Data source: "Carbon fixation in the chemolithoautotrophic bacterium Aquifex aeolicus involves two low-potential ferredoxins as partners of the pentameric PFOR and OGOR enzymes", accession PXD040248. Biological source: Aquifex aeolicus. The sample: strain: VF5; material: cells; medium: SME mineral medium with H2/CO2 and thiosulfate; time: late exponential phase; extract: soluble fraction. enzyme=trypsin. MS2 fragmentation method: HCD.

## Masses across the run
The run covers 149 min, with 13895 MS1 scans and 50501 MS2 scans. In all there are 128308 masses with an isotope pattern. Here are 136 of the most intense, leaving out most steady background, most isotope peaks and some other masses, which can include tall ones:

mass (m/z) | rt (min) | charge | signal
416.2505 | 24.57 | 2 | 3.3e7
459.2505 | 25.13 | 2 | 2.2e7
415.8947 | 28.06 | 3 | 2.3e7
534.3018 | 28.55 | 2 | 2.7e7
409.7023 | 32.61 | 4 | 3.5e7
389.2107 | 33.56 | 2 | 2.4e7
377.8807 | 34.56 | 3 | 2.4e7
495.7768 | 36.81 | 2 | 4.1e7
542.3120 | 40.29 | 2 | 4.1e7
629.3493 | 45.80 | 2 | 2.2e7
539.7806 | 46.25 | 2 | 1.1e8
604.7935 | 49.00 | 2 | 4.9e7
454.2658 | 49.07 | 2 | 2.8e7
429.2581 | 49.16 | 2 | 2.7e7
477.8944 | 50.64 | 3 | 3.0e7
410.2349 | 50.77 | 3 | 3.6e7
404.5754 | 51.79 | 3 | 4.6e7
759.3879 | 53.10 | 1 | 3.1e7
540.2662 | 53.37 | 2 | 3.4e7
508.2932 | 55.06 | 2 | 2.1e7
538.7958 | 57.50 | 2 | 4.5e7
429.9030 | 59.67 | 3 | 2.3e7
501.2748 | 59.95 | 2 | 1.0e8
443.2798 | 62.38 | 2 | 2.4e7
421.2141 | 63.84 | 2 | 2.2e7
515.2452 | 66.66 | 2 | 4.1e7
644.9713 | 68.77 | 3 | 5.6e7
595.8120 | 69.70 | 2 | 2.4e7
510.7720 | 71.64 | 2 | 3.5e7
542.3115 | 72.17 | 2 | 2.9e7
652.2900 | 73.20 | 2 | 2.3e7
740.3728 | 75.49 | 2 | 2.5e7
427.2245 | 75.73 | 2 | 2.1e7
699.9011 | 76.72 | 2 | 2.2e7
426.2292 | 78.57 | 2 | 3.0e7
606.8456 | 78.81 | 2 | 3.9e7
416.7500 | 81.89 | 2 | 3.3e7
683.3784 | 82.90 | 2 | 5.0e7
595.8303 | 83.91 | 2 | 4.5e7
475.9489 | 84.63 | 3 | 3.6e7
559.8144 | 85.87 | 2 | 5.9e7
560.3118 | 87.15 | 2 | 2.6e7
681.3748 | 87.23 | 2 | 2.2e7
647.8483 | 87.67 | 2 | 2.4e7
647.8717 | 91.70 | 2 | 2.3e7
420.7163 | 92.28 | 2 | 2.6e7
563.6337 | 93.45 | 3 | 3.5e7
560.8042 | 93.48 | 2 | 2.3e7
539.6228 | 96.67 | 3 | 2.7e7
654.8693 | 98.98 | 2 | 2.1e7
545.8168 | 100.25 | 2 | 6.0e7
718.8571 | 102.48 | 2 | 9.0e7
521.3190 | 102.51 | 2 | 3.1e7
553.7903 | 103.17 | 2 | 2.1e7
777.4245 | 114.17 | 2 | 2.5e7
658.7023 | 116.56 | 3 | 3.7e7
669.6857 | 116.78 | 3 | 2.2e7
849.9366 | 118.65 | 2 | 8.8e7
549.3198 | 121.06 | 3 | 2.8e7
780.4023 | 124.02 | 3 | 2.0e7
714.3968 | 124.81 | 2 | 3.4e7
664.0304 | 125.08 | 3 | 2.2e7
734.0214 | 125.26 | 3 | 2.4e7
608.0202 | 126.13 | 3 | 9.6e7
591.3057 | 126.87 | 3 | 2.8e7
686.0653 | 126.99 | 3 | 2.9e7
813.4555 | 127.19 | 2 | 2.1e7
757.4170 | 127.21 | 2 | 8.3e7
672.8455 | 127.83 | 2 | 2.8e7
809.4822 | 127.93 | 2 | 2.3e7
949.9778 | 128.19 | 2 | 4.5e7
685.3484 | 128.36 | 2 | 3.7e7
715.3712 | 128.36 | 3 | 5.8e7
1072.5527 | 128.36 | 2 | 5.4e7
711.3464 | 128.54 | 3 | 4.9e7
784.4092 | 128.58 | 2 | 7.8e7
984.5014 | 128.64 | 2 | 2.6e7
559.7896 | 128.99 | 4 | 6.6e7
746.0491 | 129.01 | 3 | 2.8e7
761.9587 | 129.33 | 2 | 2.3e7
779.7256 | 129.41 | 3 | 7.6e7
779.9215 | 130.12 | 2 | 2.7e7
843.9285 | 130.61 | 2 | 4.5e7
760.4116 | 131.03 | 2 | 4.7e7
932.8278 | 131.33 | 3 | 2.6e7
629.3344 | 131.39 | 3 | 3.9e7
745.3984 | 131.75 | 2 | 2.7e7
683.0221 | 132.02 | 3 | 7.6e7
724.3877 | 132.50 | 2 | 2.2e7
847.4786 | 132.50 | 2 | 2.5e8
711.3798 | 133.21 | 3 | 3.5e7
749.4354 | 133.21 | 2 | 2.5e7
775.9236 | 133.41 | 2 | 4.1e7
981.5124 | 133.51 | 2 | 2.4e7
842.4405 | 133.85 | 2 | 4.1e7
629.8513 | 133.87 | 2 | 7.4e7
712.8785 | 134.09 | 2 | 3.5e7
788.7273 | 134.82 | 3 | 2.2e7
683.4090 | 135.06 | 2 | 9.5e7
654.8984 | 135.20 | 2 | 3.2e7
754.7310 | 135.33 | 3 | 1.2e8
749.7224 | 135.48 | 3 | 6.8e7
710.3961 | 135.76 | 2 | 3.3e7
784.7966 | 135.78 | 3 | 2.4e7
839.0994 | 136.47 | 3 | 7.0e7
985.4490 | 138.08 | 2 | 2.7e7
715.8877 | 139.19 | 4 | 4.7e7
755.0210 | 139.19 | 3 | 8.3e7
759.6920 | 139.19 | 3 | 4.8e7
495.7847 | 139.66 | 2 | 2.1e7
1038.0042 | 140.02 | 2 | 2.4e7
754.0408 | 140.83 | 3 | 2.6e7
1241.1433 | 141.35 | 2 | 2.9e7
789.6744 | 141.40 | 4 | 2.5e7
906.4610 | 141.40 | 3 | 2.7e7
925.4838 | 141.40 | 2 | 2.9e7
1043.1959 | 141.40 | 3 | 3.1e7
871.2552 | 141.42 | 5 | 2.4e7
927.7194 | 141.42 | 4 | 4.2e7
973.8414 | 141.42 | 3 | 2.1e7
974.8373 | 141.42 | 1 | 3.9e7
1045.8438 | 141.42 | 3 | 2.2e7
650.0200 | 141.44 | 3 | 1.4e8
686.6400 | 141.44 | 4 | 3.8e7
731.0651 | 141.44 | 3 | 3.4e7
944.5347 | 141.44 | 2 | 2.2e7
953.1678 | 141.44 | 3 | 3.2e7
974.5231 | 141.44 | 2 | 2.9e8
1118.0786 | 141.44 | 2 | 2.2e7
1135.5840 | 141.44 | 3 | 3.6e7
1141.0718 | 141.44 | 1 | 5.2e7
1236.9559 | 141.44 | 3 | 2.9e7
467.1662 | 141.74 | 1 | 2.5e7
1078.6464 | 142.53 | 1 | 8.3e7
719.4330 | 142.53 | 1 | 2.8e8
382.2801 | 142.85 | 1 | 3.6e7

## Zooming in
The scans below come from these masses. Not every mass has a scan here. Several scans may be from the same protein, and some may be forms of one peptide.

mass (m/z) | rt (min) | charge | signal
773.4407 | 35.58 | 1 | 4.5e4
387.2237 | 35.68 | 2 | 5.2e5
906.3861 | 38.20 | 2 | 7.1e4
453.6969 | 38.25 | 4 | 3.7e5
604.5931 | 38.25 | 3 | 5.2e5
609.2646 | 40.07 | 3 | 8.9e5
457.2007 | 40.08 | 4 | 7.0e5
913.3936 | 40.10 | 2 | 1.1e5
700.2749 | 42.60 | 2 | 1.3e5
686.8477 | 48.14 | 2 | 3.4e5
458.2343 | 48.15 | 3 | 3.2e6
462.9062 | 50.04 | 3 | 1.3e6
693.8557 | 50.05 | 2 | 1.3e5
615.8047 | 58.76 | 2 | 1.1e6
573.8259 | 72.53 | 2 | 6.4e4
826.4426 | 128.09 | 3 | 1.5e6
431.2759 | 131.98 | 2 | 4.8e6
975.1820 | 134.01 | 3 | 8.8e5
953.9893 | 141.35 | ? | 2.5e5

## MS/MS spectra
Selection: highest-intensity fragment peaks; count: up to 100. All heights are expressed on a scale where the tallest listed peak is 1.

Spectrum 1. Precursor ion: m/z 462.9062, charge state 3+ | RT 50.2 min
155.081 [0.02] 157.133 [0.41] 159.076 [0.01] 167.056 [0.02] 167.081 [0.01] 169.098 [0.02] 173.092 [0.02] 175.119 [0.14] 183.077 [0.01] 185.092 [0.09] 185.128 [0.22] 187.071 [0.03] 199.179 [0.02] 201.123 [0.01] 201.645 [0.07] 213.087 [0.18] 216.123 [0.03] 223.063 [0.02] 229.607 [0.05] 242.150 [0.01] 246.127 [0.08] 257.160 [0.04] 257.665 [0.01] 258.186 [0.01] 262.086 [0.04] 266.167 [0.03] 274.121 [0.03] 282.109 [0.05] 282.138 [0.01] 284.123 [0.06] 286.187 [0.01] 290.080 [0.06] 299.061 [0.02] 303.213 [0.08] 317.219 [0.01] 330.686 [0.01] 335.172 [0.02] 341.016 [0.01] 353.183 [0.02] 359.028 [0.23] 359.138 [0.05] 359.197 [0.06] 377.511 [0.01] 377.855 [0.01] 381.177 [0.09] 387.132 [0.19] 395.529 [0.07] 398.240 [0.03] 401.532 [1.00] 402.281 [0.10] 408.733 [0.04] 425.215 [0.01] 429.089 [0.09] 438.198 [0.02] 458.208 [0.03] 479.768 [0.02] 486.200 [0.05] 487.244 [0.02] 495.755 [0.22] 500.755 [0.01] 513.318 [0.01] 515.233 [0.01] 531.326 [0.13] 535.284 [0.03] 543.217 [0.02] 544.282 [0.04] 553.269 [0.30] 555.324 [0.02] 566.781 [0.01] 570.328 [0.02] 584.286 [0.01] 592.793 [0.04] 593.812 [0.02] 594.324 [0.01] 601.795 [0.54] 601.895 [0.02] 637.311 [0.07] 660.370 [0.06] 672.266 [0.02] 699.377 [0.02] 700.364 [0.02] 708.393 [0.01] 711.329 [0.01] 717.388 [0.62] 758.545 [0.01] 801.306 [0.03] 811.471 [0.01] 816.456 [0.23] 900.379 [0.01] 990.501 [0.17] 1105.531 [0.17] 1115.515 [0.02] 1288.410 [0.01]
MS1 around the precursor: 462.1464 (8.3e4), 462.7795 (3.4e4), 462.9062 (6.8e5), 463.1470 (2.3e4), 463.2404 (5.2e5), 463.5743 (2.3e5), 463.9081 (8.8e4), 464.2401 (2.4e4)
Leading candidate: LAPDC(pam)VGEEVKR - 90%
What each peak is:
175.12  y1
303.21  y2
402.28  y3
201.65  y3(2+)
531.33  y4
266.17  y4(2+)
660.37  y5
330.69  y5(2+)
717.39  y6
359.20  y6(2+)
816.46  y7
408.73  y7(2+)
990.50  y8
495.76  y8(2+)
1105.53  y9
553.27  y9(2+)
601.80  y10(2+)
401.53  y10(3+)
637.31  y11(2+)
425.22  y11(3+)
185.13  b2
286.19  y2-17
513.32  y4-18
257.16  y4-18(2+)
699.38  y6-18
700.36  y6-17
487.24  y8-17(2+)
592.79  y10-18(2+)
157.13  a2
159.08  GE-28 internal
169.10  AP internal
185.09  PD-28 internal
187.07  GE internal
213.09  PD internal
246.13  C(pam)V-28 internal
262.09  DC(pam)-28 internal
274.12  C(pam)V internal
284.12  APD internal
290.08  DC(pam) internal
387.13  PDC(pam) internal
486.20  PDC(pam)V internal
672.27  PDC(pam)VGE internal

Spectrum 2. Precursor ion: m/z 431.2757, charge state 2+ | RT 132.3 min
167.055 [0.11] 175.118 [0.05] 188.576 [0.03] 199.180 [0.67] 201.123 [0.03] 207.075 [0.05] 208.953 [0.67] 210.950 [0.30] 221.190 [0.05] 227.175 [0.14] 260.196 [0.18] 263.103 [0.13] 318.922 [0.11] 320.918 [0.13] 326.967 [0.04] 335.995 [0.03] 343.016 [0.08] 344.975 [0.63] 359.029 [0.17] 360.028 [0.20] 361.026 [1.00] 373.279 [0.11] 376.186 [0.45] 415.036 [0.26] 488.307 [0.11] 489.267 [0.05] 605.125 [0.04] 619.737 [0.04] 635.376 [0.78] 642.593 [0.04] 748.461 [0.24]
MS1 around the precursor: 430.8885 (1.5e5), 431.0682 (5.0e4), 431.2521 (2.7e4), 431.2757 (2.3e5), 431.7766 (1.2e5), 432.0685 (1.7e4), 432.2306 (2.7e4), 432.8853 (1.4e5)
Leading candidate: LLFDLLK - 98%
What each peak is:
260.20  y2
373.28  y3
488.31  y4
635.38  y5
748.46  y6
227.18  b2
489.27  b4
199.18  a2
376.19  LFD internal

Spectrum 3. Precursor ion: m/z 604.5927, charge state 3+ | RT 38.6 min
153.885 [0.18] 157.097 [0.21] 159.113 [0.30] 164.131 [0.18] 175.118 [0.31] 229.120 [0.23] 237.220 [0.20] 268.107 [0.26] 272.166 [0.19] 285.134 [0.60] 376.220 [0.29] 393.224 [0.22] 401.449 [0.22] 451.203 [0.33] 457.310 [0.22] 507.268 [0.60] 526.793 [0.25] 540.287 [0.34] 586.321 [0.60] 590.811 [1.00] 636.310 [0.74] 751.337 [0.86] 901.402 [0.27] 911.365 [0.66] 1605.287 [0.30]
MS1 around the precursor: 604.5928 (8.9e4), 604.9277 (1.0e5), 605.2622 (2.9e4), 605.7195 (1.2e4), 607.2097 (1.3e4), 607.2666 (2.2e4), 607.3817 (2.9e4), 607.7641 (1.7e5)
Leading candidate: FHKEETEC(cam)DENFAR - 99%
What each peak is:
175.12  y1
393.22  y3
507.27  y4
636.31  y5
751.34  y6
911.37  y7
285.13  b2
901.40  b7
451.20  b7(2+)

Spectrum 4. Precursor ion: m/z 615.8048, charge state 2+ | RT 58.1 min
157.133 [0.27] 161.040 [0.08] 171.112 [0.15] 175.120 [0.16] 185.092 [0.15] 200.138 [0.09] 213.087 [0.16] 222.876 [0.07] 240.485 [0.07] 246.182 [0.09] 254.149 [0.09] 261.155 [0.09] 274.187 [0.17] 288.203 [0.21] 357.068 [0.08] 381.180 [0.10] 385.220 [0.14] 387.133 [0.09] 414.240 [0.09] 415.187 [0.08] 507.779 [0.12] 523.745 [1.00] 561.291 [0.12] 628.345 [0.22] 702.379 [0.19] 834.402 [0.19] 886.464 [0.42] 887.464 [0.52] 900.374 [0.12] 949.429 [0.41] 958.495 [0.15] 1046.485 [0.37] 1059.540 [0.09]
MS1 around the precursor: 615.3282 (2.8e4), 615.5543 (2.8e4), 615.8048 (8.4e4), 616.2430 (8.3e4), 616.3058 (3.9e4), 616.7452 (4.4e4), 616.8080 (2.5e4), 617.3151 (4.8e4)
Against scan 1, this peptide measures about 156.10 Da lighter. Shifted by that mass, divided by the ion's charge: that scan's y3 to 246.18 (y2 here), y6 to 561.29 (y5 here), y8 to 834.40 (y7 here), y9 to 949.43 (y8 here), y10(2+) to 523.75 (y9(2+) here).
Leading candidate: LAPDC(pam)VGEEVK - 75%; else anything else - 25%
What each peak is:
246.18  y2
561.29  y5
834.40  y7
949.43  y8
1046.49  y9
523.75  y9(2+)
157.13  a2
387.13  PDC(pam) internal

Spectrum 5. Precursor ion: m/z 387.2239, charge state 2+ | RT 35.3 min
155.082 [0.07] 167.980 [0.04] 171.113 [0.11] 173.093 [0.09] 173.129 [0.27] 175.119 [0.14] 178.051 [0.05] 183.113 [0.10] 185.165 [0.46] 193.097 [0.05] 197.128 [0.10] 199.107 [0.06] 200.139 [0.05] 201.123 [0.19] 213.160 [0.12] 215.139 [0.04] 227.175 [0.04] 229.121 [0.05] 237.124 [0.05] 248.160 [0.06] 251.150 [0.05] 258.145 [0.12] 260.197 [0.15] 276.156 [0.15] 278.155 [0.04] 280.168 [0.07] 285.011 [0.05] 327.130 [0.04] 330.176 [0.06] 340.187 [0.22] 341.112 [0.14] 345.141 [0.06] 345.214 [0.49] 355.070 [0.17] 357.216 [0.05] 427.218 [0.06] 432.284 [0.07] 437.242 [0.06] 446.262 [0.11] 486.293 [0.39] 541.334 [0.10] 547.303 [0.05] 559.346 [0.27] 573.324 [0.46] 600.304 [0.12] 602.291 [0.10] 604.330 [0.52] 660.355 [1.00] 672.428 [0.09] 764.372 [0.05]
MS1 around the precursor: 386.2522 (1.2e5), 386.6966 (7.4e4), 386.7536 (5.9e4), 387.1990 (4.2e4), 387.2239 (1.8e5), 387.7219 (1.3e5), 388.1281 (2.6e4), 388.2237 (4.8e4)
Leading candidate: ISSPLEK - 95%
What each peak is:
276.16  y2
486.29  y4
573.32  y5
660.36  y6
201.12  b2
258.15  y2-18
183.11  b2-18
173.13  a2
340.19  PLE internal
427.22  SPLE internal

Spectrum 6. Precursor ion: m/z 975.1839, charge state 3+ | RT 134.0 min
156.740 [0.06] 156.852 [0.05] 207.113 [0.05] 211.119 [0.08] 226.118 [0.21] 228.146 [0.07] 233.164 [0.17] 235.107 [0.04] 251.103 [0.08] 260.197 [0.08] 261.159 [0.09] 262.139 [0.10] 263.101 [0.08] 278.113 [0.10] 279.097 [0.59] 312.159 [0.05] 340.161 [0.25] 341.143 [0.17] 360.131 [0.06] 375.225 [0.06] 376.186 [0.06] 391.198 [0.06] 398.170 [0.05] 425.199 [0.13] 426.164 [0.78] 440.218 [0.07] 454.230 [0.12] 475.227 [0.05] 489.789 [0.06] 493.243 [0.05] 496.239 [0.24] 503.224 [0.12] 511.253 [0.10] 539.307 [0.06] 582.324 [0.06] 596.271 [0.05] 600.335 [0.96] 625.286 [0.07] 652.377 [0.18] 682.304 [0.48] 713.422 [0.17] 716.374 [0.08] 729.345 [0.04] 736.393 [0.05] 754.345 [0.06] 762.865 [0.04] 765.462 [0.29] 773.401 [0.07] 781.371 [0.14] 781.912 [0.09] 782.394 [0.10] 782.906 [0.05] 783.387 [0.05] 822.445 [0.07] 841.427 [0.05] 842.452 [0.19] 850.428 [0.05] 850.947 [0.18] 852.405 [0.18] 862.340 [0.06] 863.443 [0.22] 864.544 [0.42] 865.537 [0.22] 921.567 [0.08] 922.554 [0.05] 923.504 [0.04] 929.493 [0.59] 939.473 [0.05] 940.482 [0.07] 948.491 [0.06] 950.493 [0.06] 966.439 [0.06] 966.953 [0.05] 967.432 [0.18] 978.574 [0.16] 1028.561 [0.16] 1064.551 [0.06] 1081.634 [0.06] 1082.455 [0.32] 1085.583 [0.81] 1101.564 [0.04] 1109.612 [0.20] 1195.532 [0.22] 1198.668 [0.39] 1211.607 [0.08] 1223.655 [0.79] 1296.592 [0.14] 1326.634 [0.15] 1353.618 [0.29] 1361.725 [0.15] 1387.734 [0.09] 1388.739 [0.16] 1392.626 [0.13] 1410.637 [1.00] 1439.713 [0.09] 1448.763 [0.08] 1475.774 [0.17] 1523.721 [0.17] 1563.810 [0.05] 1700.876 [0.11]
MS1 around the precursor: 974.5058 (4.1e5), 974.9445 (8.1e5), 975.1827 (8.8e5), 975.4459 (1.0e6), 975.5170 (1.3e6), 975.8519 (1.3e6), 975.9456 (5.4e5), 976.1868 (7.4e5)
Leading candidate: ARPDVILVGGMNPQNYLGVSELPQDIK - 99%
What each peak is:
260.20  y2
375.23  y3
600.34  y5
713.42  y6
929.49  y8
1028.56  y9
1085.58  y10
1198.67  y11
1361.73  y12
1475.77  y13
1700.88  y15
850.95  y15(2+)
228.15  b2
652.38  b6
765.46  b7
978.57  b10
489.79  b10(2+)
1109.61  b11
1223.66  b12
1448.76  b14
781.91  b15(2+)
863.44  b16(2+)
948.49  b18(2+)
582.32  y5-18
211.12  b2-17
716.37  b14-17(2+)
773.40  b15-17(2+)
226.12  PQ internal
278.11  NY internal
340.16  NPQ internal
341.14  PQD internal
360.13  GGMN internal
391.20  NYL internal
454.23  LPQD internal
503.22  PQNY internal

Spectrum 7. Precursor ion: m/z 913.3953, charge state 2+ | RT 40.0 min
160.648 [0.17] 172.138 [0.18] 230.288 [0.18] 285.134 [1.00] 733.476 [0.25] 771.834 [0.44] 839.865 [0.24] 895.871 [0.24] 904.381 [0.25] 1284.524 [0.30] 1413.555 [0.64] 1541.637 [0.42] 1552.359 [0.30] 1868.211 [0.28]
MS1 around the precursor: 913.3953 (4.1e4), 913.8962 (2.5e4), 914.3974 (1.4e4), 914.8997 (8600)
Leading candidate: FHKEETEC(cam)DE(me)NFAR - 10%; else FHKEE(me)TEC(cam)DENFAR - 10%; else FHKEETE(me)C(cam)DENFAR - 10%; else FHKEETEC(cam)D(me)ENFAR - 10%; else anything else - 60%
Localization is not certain.
What each peak is (best match):
1284.52  y10
1413.56  y11
1541.64  y12
839.87  y13(2+)
285.13  b2
904.38  precursor-18(2+)

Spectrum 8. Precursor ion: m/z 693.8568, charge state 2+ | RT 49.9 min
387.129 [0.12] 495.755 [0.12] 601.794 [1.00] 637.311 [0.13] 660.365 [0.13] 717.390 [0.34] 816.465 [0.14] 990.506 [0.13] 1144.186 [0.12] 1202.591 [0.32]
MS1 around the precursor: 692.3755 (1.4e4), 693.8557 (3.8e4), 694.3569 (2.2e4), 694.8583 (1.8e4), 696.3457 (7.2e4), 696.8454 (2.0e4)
The same neutral mass as scan 1, in a different charge state and at about the same time. Recurring here: scan 1's y5, y6, y7, y8, y8(2+), y10(2+) and y11(2+).
Leading candidate: LAPDC(pam)VGEEVKR - 90%
What each peak is:
660.37  y5
717.39  y6
816.47  y7
990.51  y8
495.76  y8(2+)
1202.59  y10
601.79  y10(2+)
637.31  y11(2+)

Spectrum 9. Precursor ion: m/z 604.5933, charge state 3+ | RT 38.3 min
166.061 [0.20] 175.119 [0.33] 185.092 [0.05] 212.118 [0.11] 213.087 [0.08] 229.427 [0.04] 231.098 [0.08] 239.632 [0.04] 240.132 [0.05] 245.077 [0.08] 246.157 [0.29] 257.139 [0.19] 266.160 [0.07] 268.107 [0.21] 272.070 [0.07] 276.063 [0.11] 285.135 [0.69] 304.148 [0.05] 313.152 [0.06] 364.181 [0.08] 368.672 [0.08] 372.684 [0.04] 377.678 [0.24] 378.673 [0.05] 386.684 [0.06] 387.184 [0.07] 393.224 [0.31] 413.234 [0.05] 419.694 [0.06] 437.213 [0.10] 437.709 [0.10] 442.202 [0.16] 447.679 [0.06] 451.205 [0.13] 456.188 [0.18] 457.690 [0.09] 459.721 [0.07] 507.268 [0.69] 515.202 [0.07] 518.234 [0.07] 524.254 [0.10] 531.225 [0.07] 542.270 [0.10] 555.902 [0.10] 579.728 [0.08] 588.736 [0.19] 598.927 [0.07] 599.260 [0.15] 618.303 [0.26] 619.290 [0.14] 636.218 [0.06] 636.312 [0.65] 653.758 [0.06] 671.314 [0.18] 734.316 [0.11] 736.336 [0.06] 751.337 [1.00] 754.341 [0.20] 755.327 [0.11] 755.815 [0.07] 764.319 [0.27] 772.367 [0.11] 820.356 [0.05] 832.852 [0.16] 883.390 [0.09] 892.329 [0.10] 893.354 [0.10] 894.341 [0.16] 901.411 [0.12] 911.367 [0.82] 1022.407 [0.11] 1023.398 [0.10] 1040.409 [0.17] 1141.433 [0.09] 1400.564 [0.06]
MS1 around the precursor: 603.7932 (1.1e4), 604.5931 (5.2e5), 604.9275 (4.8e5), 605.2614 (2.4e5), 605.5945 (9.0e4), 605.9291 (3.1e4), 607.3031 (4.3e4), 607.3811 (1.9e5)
The same precursor as scan 3 and at about the same time. The peaks in common include scan 3's b7, b7(2+), y1, y3, y4, y5, y6 and y7.
Leading candidate: FHKEETEC(cam)DENFAR - 99%
What each peak is:
175.12  y1
246.16  y2
393.22  y3
507.27  y4
636.31  y5
751.34  y6
911.37  y7
456.19  y7(2+)
1040.41  y8
764.32  y12(2+)
832.85  y13(2+)
285.14  b2
413.23  b3
542.27  b4
671.31  b5
772.37  b6
386.68  b6(2+)
901.41  b7
451.21  b7(2+)
531.23  b8(2+)
588.74  b9(2+)
618.30  y5-18
619.29  y5-17
734.32  y6-17
893.35  y7-18
894.34  y7-17
447.68  y7-17(2+)
1022.41  y8-18
755.82  y12-17(2+)
755.33  b6-17
377.68  b6-18(2+)
883.39  b7-18
442.20  b7-18(2+)
579.73  b9-18(2+)
257.14  a2
213.09  ET-18 internal
231.10  ET internal
245.08  DE internal
266.16  HK internal
276.06  C(cam)D internal

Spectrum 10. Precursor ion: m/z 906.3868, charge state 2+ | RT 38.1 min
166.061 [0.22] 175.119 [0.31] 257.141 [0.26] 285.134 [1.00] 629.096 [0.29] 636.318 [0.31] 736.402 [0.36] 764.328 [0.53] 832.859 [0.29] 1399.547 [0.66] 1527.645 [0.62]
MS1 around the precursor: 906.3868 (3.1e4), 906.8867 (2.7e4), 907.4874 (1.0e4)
The same neutral mass as scan 9, at another charge and at about the same time. Shared peaks include scan 9's b2, y1, y5, y12(2+) and y13(2+).
Leading candidate: FHKEETEC(cam)DENFAR - 90%
What each peak is:
175.12  y1
636.32  y5
1399.55  y11
1527.65  y12
764.33  y12(2+)
832.86  y13(2+)
285.13  b2
257.14  a2

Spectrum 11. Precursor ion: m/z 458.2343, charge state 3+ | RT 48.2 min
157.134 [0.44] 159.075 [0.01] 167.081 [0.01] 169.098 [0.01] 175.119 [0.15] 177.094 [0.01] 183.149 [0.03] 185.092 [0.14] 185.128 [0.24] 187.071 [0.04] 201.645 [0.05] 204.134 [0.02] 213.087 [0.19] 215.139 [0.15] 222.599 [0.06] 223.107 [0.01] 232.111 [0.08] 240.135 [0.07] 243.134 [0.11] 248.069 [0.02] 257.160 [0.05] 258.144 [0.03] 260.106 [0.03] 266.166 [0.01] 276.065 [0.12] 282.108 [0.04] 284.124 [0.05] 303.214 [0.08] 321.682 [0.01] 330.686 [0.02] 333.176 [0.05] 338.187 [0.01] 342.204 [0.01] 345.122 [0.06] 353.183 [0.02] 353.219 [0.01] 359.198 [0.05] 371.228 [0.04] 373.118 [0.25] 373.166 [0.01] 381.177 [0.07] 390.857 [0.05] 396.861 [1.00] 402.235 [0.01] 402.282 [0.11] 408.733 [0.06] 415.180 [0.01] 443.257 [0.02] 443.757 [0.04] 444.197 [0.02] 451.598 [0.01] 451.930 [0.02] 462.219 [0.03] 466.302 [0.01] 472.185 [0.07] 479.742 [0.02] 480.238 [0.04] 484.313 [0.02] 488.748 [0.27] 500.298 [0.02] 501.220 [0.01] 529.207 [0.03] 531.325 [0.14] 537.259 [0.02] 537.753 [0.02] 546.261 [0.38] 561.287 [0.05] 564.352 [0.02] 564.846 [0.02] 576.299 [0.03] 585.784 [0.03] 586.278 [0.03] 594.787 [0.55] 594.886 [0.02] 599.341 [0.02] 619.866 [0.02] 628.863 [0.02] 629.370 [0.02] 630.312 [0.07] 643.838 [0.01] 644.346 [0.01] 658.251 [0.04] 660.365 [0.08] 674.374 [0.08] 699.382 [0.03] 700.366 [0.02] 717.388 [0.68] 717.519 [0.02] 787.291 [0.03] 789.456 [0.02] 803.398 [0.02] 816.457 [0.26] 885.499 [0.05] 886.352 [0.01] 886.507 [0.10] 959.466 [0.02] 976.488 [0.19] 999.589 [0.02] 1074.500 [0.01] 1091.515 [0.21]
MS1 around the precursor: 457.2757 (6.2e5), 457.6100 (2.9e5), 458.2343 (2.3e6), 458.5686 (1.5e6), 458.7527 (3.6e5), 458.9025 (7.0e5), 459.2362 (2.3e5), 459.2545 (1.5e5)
Relative to scan 1, the neutral mass is about 14.02 Da lighter. Shared peaks include scan 1's y4, y4(2+), y5, y5(2+), y6, y6(2+), y7 and y7(2+). Shifted by that mass, divided by the ion's charge: scan 1's y8 to 976.49, y8(2+) to 488.75, y9 to 1091.52, y9(2+) to 546.26, y10(2+) to 594.79.
Leading candidate: LAPDC(cam)VGEEVKR - 99%
What each peak is:
175.12  y1
303.21  y2
402.28  y3
201.65  y3(2+)
531.33  y4
266.17  y4(2+)
660.37  y5
330.69  y5(2+)
717.39  y6
359.20  y6(2+)
816.46  y7
408.73  y7(2+)
976.49  y8
488.75  y8(2+)
1091.52  y9
546.26  y9(2+)
594.79  y10(2+)
396.86  y10(3+)
630.31  y11(2+)
185.13  b2
257.16  y4-18(2+)
321.68  y5-18(2+)
699.38  y6-18
700.37  y6-17
959.47  y8-17
479.74  y8-18(2+)
480.24  y8-17(2+)
537.26  y9-18(2+)
537.75  y9-17(2+)
585.78  y10-18(2+)
586.28  y10-17(2+)
157.13  a2
159.08  GE-28 internal
169.10  AP internal
185.09  PD-28 internal
187.07  GE internal
213.09  PD internal
232.11  C(cam)V-28 internal
248.07  DC(cam)-28 internal
260.11  C(cam)V internal
276.07  DC(cam) internal
284.12  APD internal
373.12  PDC(cam) internal
415.18  VGEE internal
472.19  PDC(cam)V internal
529.21  PDC(cam)VG internal
658.25  PDC(cam)VGE internal
Looks chimeric with: IEKLPIVDKEGK (3+), giving y2 204.13, b2 243.13, y3 333.18, b3 371.23, b4 484.31, y5 576.30, y8 885.50

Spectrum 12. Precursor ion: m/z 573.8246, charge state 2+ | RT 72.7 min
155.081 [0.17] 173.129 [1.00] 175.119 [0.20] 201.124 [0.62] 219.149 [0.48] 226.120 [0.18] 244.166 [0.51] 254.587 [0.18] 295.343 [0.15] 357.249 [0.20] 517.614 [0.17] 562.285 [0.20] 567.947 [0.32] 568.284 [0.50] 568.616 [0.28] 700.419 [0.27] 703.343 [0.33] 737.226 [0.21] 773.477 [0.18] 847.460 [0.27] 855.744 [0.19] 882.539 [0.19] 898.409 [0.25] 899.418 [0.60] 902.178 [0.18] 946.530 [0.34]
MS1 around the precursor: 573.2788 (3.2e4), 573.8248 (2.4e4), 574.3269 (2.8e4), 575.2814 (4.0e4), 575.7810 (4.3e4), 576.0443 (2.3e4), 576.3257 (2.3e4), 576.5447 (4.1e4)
Leading candidate: TVVM(ox)ETIIPK - 99%
What each peak is:
244.17  y2
357.25  y3
700.42  y6
847.46  y7
946.53  y8
201.12  b2
173.13  a2

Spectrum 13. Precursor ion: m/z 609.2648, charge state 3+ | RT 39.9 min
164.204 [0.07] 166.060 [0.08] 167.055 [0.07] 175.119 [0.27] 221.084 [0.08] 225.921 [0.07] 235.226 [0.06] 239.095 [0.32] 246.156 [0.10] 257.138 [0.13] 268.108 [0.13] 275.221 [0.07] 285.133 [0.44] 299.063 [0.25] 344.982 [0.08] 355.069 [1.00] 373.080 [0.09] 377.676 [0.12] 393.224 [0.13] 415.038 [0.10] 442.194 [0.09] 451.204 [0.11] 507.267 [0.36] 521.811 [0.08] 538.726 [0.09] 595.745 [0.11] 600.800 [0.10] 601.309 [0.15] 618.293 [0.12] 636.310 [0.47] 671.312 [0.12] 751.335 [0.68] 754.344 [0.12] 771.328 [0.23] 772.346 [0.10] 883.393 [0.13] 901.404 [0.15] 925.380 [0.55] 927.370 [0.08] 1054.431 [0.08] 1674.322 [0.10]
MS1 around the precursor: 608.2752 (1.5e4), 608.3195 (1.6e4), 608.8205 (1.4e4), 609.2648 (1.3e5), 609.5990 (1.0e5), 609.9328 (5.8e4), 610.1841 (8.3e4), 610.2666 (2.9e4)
Compared with scan 10, this peptide measures about 14.01 Da heavier. Shared peaks include scan 10's b2, y1 and y5. Moved by the same mass, divided by the ion's charge: scan 10's y12(2+) to 771.33.
Leading candidate: FHKEETEC(pam)DENFAR - 90%
What each peak is:
175.12  y1
246.16  y2
393.22  y3
507.27  y4
636.31  y5
751.34  y6
925.38  y7
1054.43  y8
771.33  y12(2+)
285.13  b2
671.31  b5
901.40  b7
451.20  b7(2+)
595.75  b9(2+)
618.29  y5-18
754.34  b6-18
377.68  b6-18(2+)
883.39  b7-18
257.14  a2

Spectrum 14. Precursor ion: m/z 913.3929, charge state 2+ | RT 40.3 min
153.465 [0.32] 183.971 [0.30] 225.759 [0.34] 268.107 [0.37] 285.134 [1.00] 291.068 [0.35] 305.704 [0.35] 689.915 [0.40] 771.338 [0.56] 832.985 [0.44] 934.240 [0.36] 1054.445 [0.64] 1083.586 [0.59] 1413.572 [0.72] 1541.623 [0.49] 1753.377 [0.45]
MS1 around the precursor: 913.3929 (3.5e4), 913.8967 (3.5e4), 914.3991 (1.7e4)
Leading candidate: FHKEETEC(cam)DE(me)NFAR - 10%; else FHKEETE(me)C(cam)DENFAR - 10%; else FHKEETEC(cam)D(me)ENFAR - 10%; else anything else - 70%
Localization is not certain.
What each peak is (best match):
1054.45  y8
1413.57  y11
1541.62  y12
771.34  y12(2+)
285.13  b2

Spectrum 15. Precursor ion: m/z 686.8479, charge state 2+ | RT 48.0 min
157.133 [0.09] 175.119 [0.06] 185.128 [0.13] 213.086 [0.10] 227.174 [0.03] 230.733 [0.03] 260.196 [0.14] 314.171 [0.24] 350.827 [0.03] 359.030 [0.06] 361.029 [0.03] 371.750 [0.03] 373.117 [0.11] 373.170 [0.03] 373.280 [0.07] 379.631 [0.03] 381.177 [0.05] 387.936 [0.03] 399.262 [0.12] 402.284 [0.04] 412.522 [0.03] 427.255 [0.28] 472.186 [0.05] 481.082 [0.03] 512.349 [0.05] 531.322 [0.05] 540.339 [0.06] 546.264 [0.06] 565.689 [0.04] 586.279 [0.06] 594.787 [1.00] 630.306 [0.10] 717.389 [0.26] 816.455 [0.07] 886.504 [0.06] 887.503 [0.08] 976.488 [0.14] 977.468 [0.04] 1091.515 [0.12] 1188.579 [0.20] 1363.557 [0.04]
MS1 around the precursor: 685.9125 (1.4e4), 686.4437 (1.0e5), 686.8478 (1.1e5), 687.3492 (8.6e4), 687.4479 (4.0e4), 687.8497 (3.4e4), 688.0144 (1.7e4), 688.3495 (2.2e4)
The same neutral mass as scan 11, in a different charge state and at about the same time. Shared peaks include scan 11's y4, y6, y7, y8, y9, y9(2+), y10(2+) and y11(2+).
Leading candidate: LAPDC(cam)VGEEVKR - 99%
What each peak is:
175.12  y1
402.28  y3
531.32  y4
717.39  y6
816.46  y7
976.49  y8
1091.52  y9
546.26  y9(2+)
1188.58  y10
594.79  y10(2+)
630.31  y11(2+)
185.13  b2
586.28  y10-17(2+)
157.13  a2
213.09  PD internal
373.12  PDC(cam) internal
472.19  PDC(cam)V internal

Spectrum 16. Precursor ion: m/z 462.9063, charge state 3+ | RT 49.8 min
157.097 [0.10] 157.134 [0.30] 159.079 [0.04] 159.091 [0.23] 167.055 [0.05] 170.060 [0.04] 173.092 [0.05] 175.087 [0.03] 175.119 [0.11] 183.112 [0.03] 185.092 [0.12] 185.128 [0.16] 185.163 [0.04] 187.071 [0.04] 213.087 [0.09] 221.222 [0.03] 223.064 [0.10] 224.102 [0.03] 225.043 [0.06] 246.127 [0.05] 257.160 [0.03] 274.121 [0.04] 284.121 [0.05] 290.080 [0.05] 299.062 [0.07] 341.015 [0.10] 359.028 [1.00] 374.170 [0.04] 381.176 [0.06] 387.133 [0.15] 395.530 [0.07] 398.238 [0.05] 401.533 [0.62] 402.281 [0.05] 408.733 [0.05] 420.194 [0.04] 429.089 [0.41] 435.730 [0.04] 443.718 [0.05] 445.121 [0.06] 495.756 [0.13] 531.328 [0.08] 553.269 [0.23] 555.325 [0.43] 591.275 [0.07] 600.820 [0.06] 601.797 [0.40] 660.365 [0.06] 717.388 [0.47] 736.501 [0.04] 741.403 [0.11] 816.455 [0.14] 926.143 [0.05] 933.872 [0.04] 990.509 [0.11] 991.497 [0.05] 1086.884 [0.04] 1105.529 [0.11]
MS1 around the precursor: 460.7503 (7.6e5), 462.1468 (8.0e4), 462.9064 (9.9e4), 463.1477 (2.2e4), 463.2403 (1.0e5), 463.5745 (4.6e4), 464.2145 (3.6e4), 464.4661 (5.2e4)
Same precursor as scan 1 and at about the same time. The peaks in common include that scan's y7, y7(2+), y8, y8(2+), y9, y9(2+), y10(2+) and y10(3+).
Leading candidate: LAPDC(pam)VGEEVKR - 90%
What each peak is:
175.12  y1
402.28  y3
531.33  y4
660.37  y5
717.39  y6
816.46  y7
408.73  y7(2+)
990.51  y8
495.76  y8(2+)
1105.53  y9
553.27  y9(2+)
601.80  y10(2+)
401.53  y10(3+)
185.13  b2
257.16  y4-18(2+)
157.13  a2
387.13  PDC(pam) internal

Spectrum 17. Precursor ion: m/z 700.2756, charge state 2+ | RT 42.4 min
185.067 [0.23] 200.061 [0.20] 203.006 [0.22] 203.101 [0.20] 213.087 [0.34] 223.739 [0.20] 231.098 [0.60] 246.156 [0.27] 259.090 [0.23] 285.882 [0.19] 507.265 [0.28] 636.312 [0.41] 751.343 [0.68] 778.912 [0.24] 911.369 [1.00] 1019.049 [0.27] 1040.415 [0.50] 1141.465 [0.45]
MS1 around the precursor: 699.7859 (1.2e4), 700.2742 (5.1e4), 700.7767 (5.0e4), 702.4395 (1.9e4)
Against scan 3, the neutral mass is about 412.22 Da lighter. Shared peaks include scan 3's y4, y5, y6 and y7.
Leading candidate: EETEC(cam)DENFAR - 99%
What each peak is:
246.16  y2
507.27  y4
636.31  y5
751.34  y6
911.37  y7
1040.42  y8
1141.47  y9
259.09  b2
231.10  a2

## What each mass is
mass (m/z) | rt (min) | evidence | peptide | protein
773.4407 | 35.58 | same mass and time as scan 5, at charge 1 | ISSPLEK | ATPase dynein-related AAA domain-containing protein (O67811)
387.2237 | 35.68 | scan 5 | ISSPLEK | ATPase dynein-related AAA domain-containing protein (O67811)
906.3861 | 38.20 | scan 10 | FHKEETEC(cam)DENFAR | pgk
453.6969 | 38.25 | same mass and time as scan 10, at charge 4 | FHKEETEC(cam)DENFAR | pgk
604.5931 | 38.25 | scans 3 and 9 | FHKEETEC(cam)DENFAR | pgk
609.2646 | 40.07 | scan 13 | FHKEETEC(pam)DENFAR | pgk
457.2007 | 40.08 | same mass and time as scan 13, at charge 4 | FHKEETEC(pam)DENFAR | pgk
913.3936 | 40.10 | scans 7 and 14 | FHKEETEC(cam)DE(me)NFAR (only a guess) | pgk, if the peptide is right
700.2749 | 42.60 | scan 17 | EETEC(cam)DENFAR | pgk
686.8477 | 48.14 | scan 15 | LAPDC(cam)VGEEVKR | pgk
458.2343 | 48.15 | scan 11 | LAPDC(cam)VGEEVKR | pgk
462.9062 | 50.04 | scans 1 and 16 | LAPDC(pam)VGEEVKR | pgk
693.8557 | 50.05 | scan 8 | LAPDC(pam)VGEEVKR | pgk
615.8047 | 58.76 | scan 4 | LAPDC(pam)VGEEVK (uncertain) | pgk, if the peptide is right
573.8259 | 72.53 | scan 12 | TVVM(ox)ETIIPK | ATPase dynein-related AAA domain-containing protein (O67811)
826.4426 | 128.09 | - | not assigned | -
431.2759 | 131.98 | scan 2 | LLFDLLK | ATPase dynein-related AAA domain-containing protein (O67811)
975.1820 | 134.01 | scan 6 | ARPDVILVGGMNPQNYLGVSELPQDIK | ATPase dynein-related AAA domain-containing protein (O67811)
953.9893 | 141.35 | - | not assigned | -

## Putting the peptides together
- Scans 1, 3, 8, 9, 10, 11, 13, 15, 16 and 17: 3 peptides of Phosphoglycerate kinase (pgk, O66519). These scans cover residues 91-102 and 120-133 of its 397 residues. Scans 4, 7 and 14 may belong here too.
- Scans 2, 5, 6 and 12: 4 peptides of ATPase dynein-related AAA domain-containing protein (aq_2011, O67811). These scans cover residues 760-786, 859-865 and 910-926 of its 938 residues.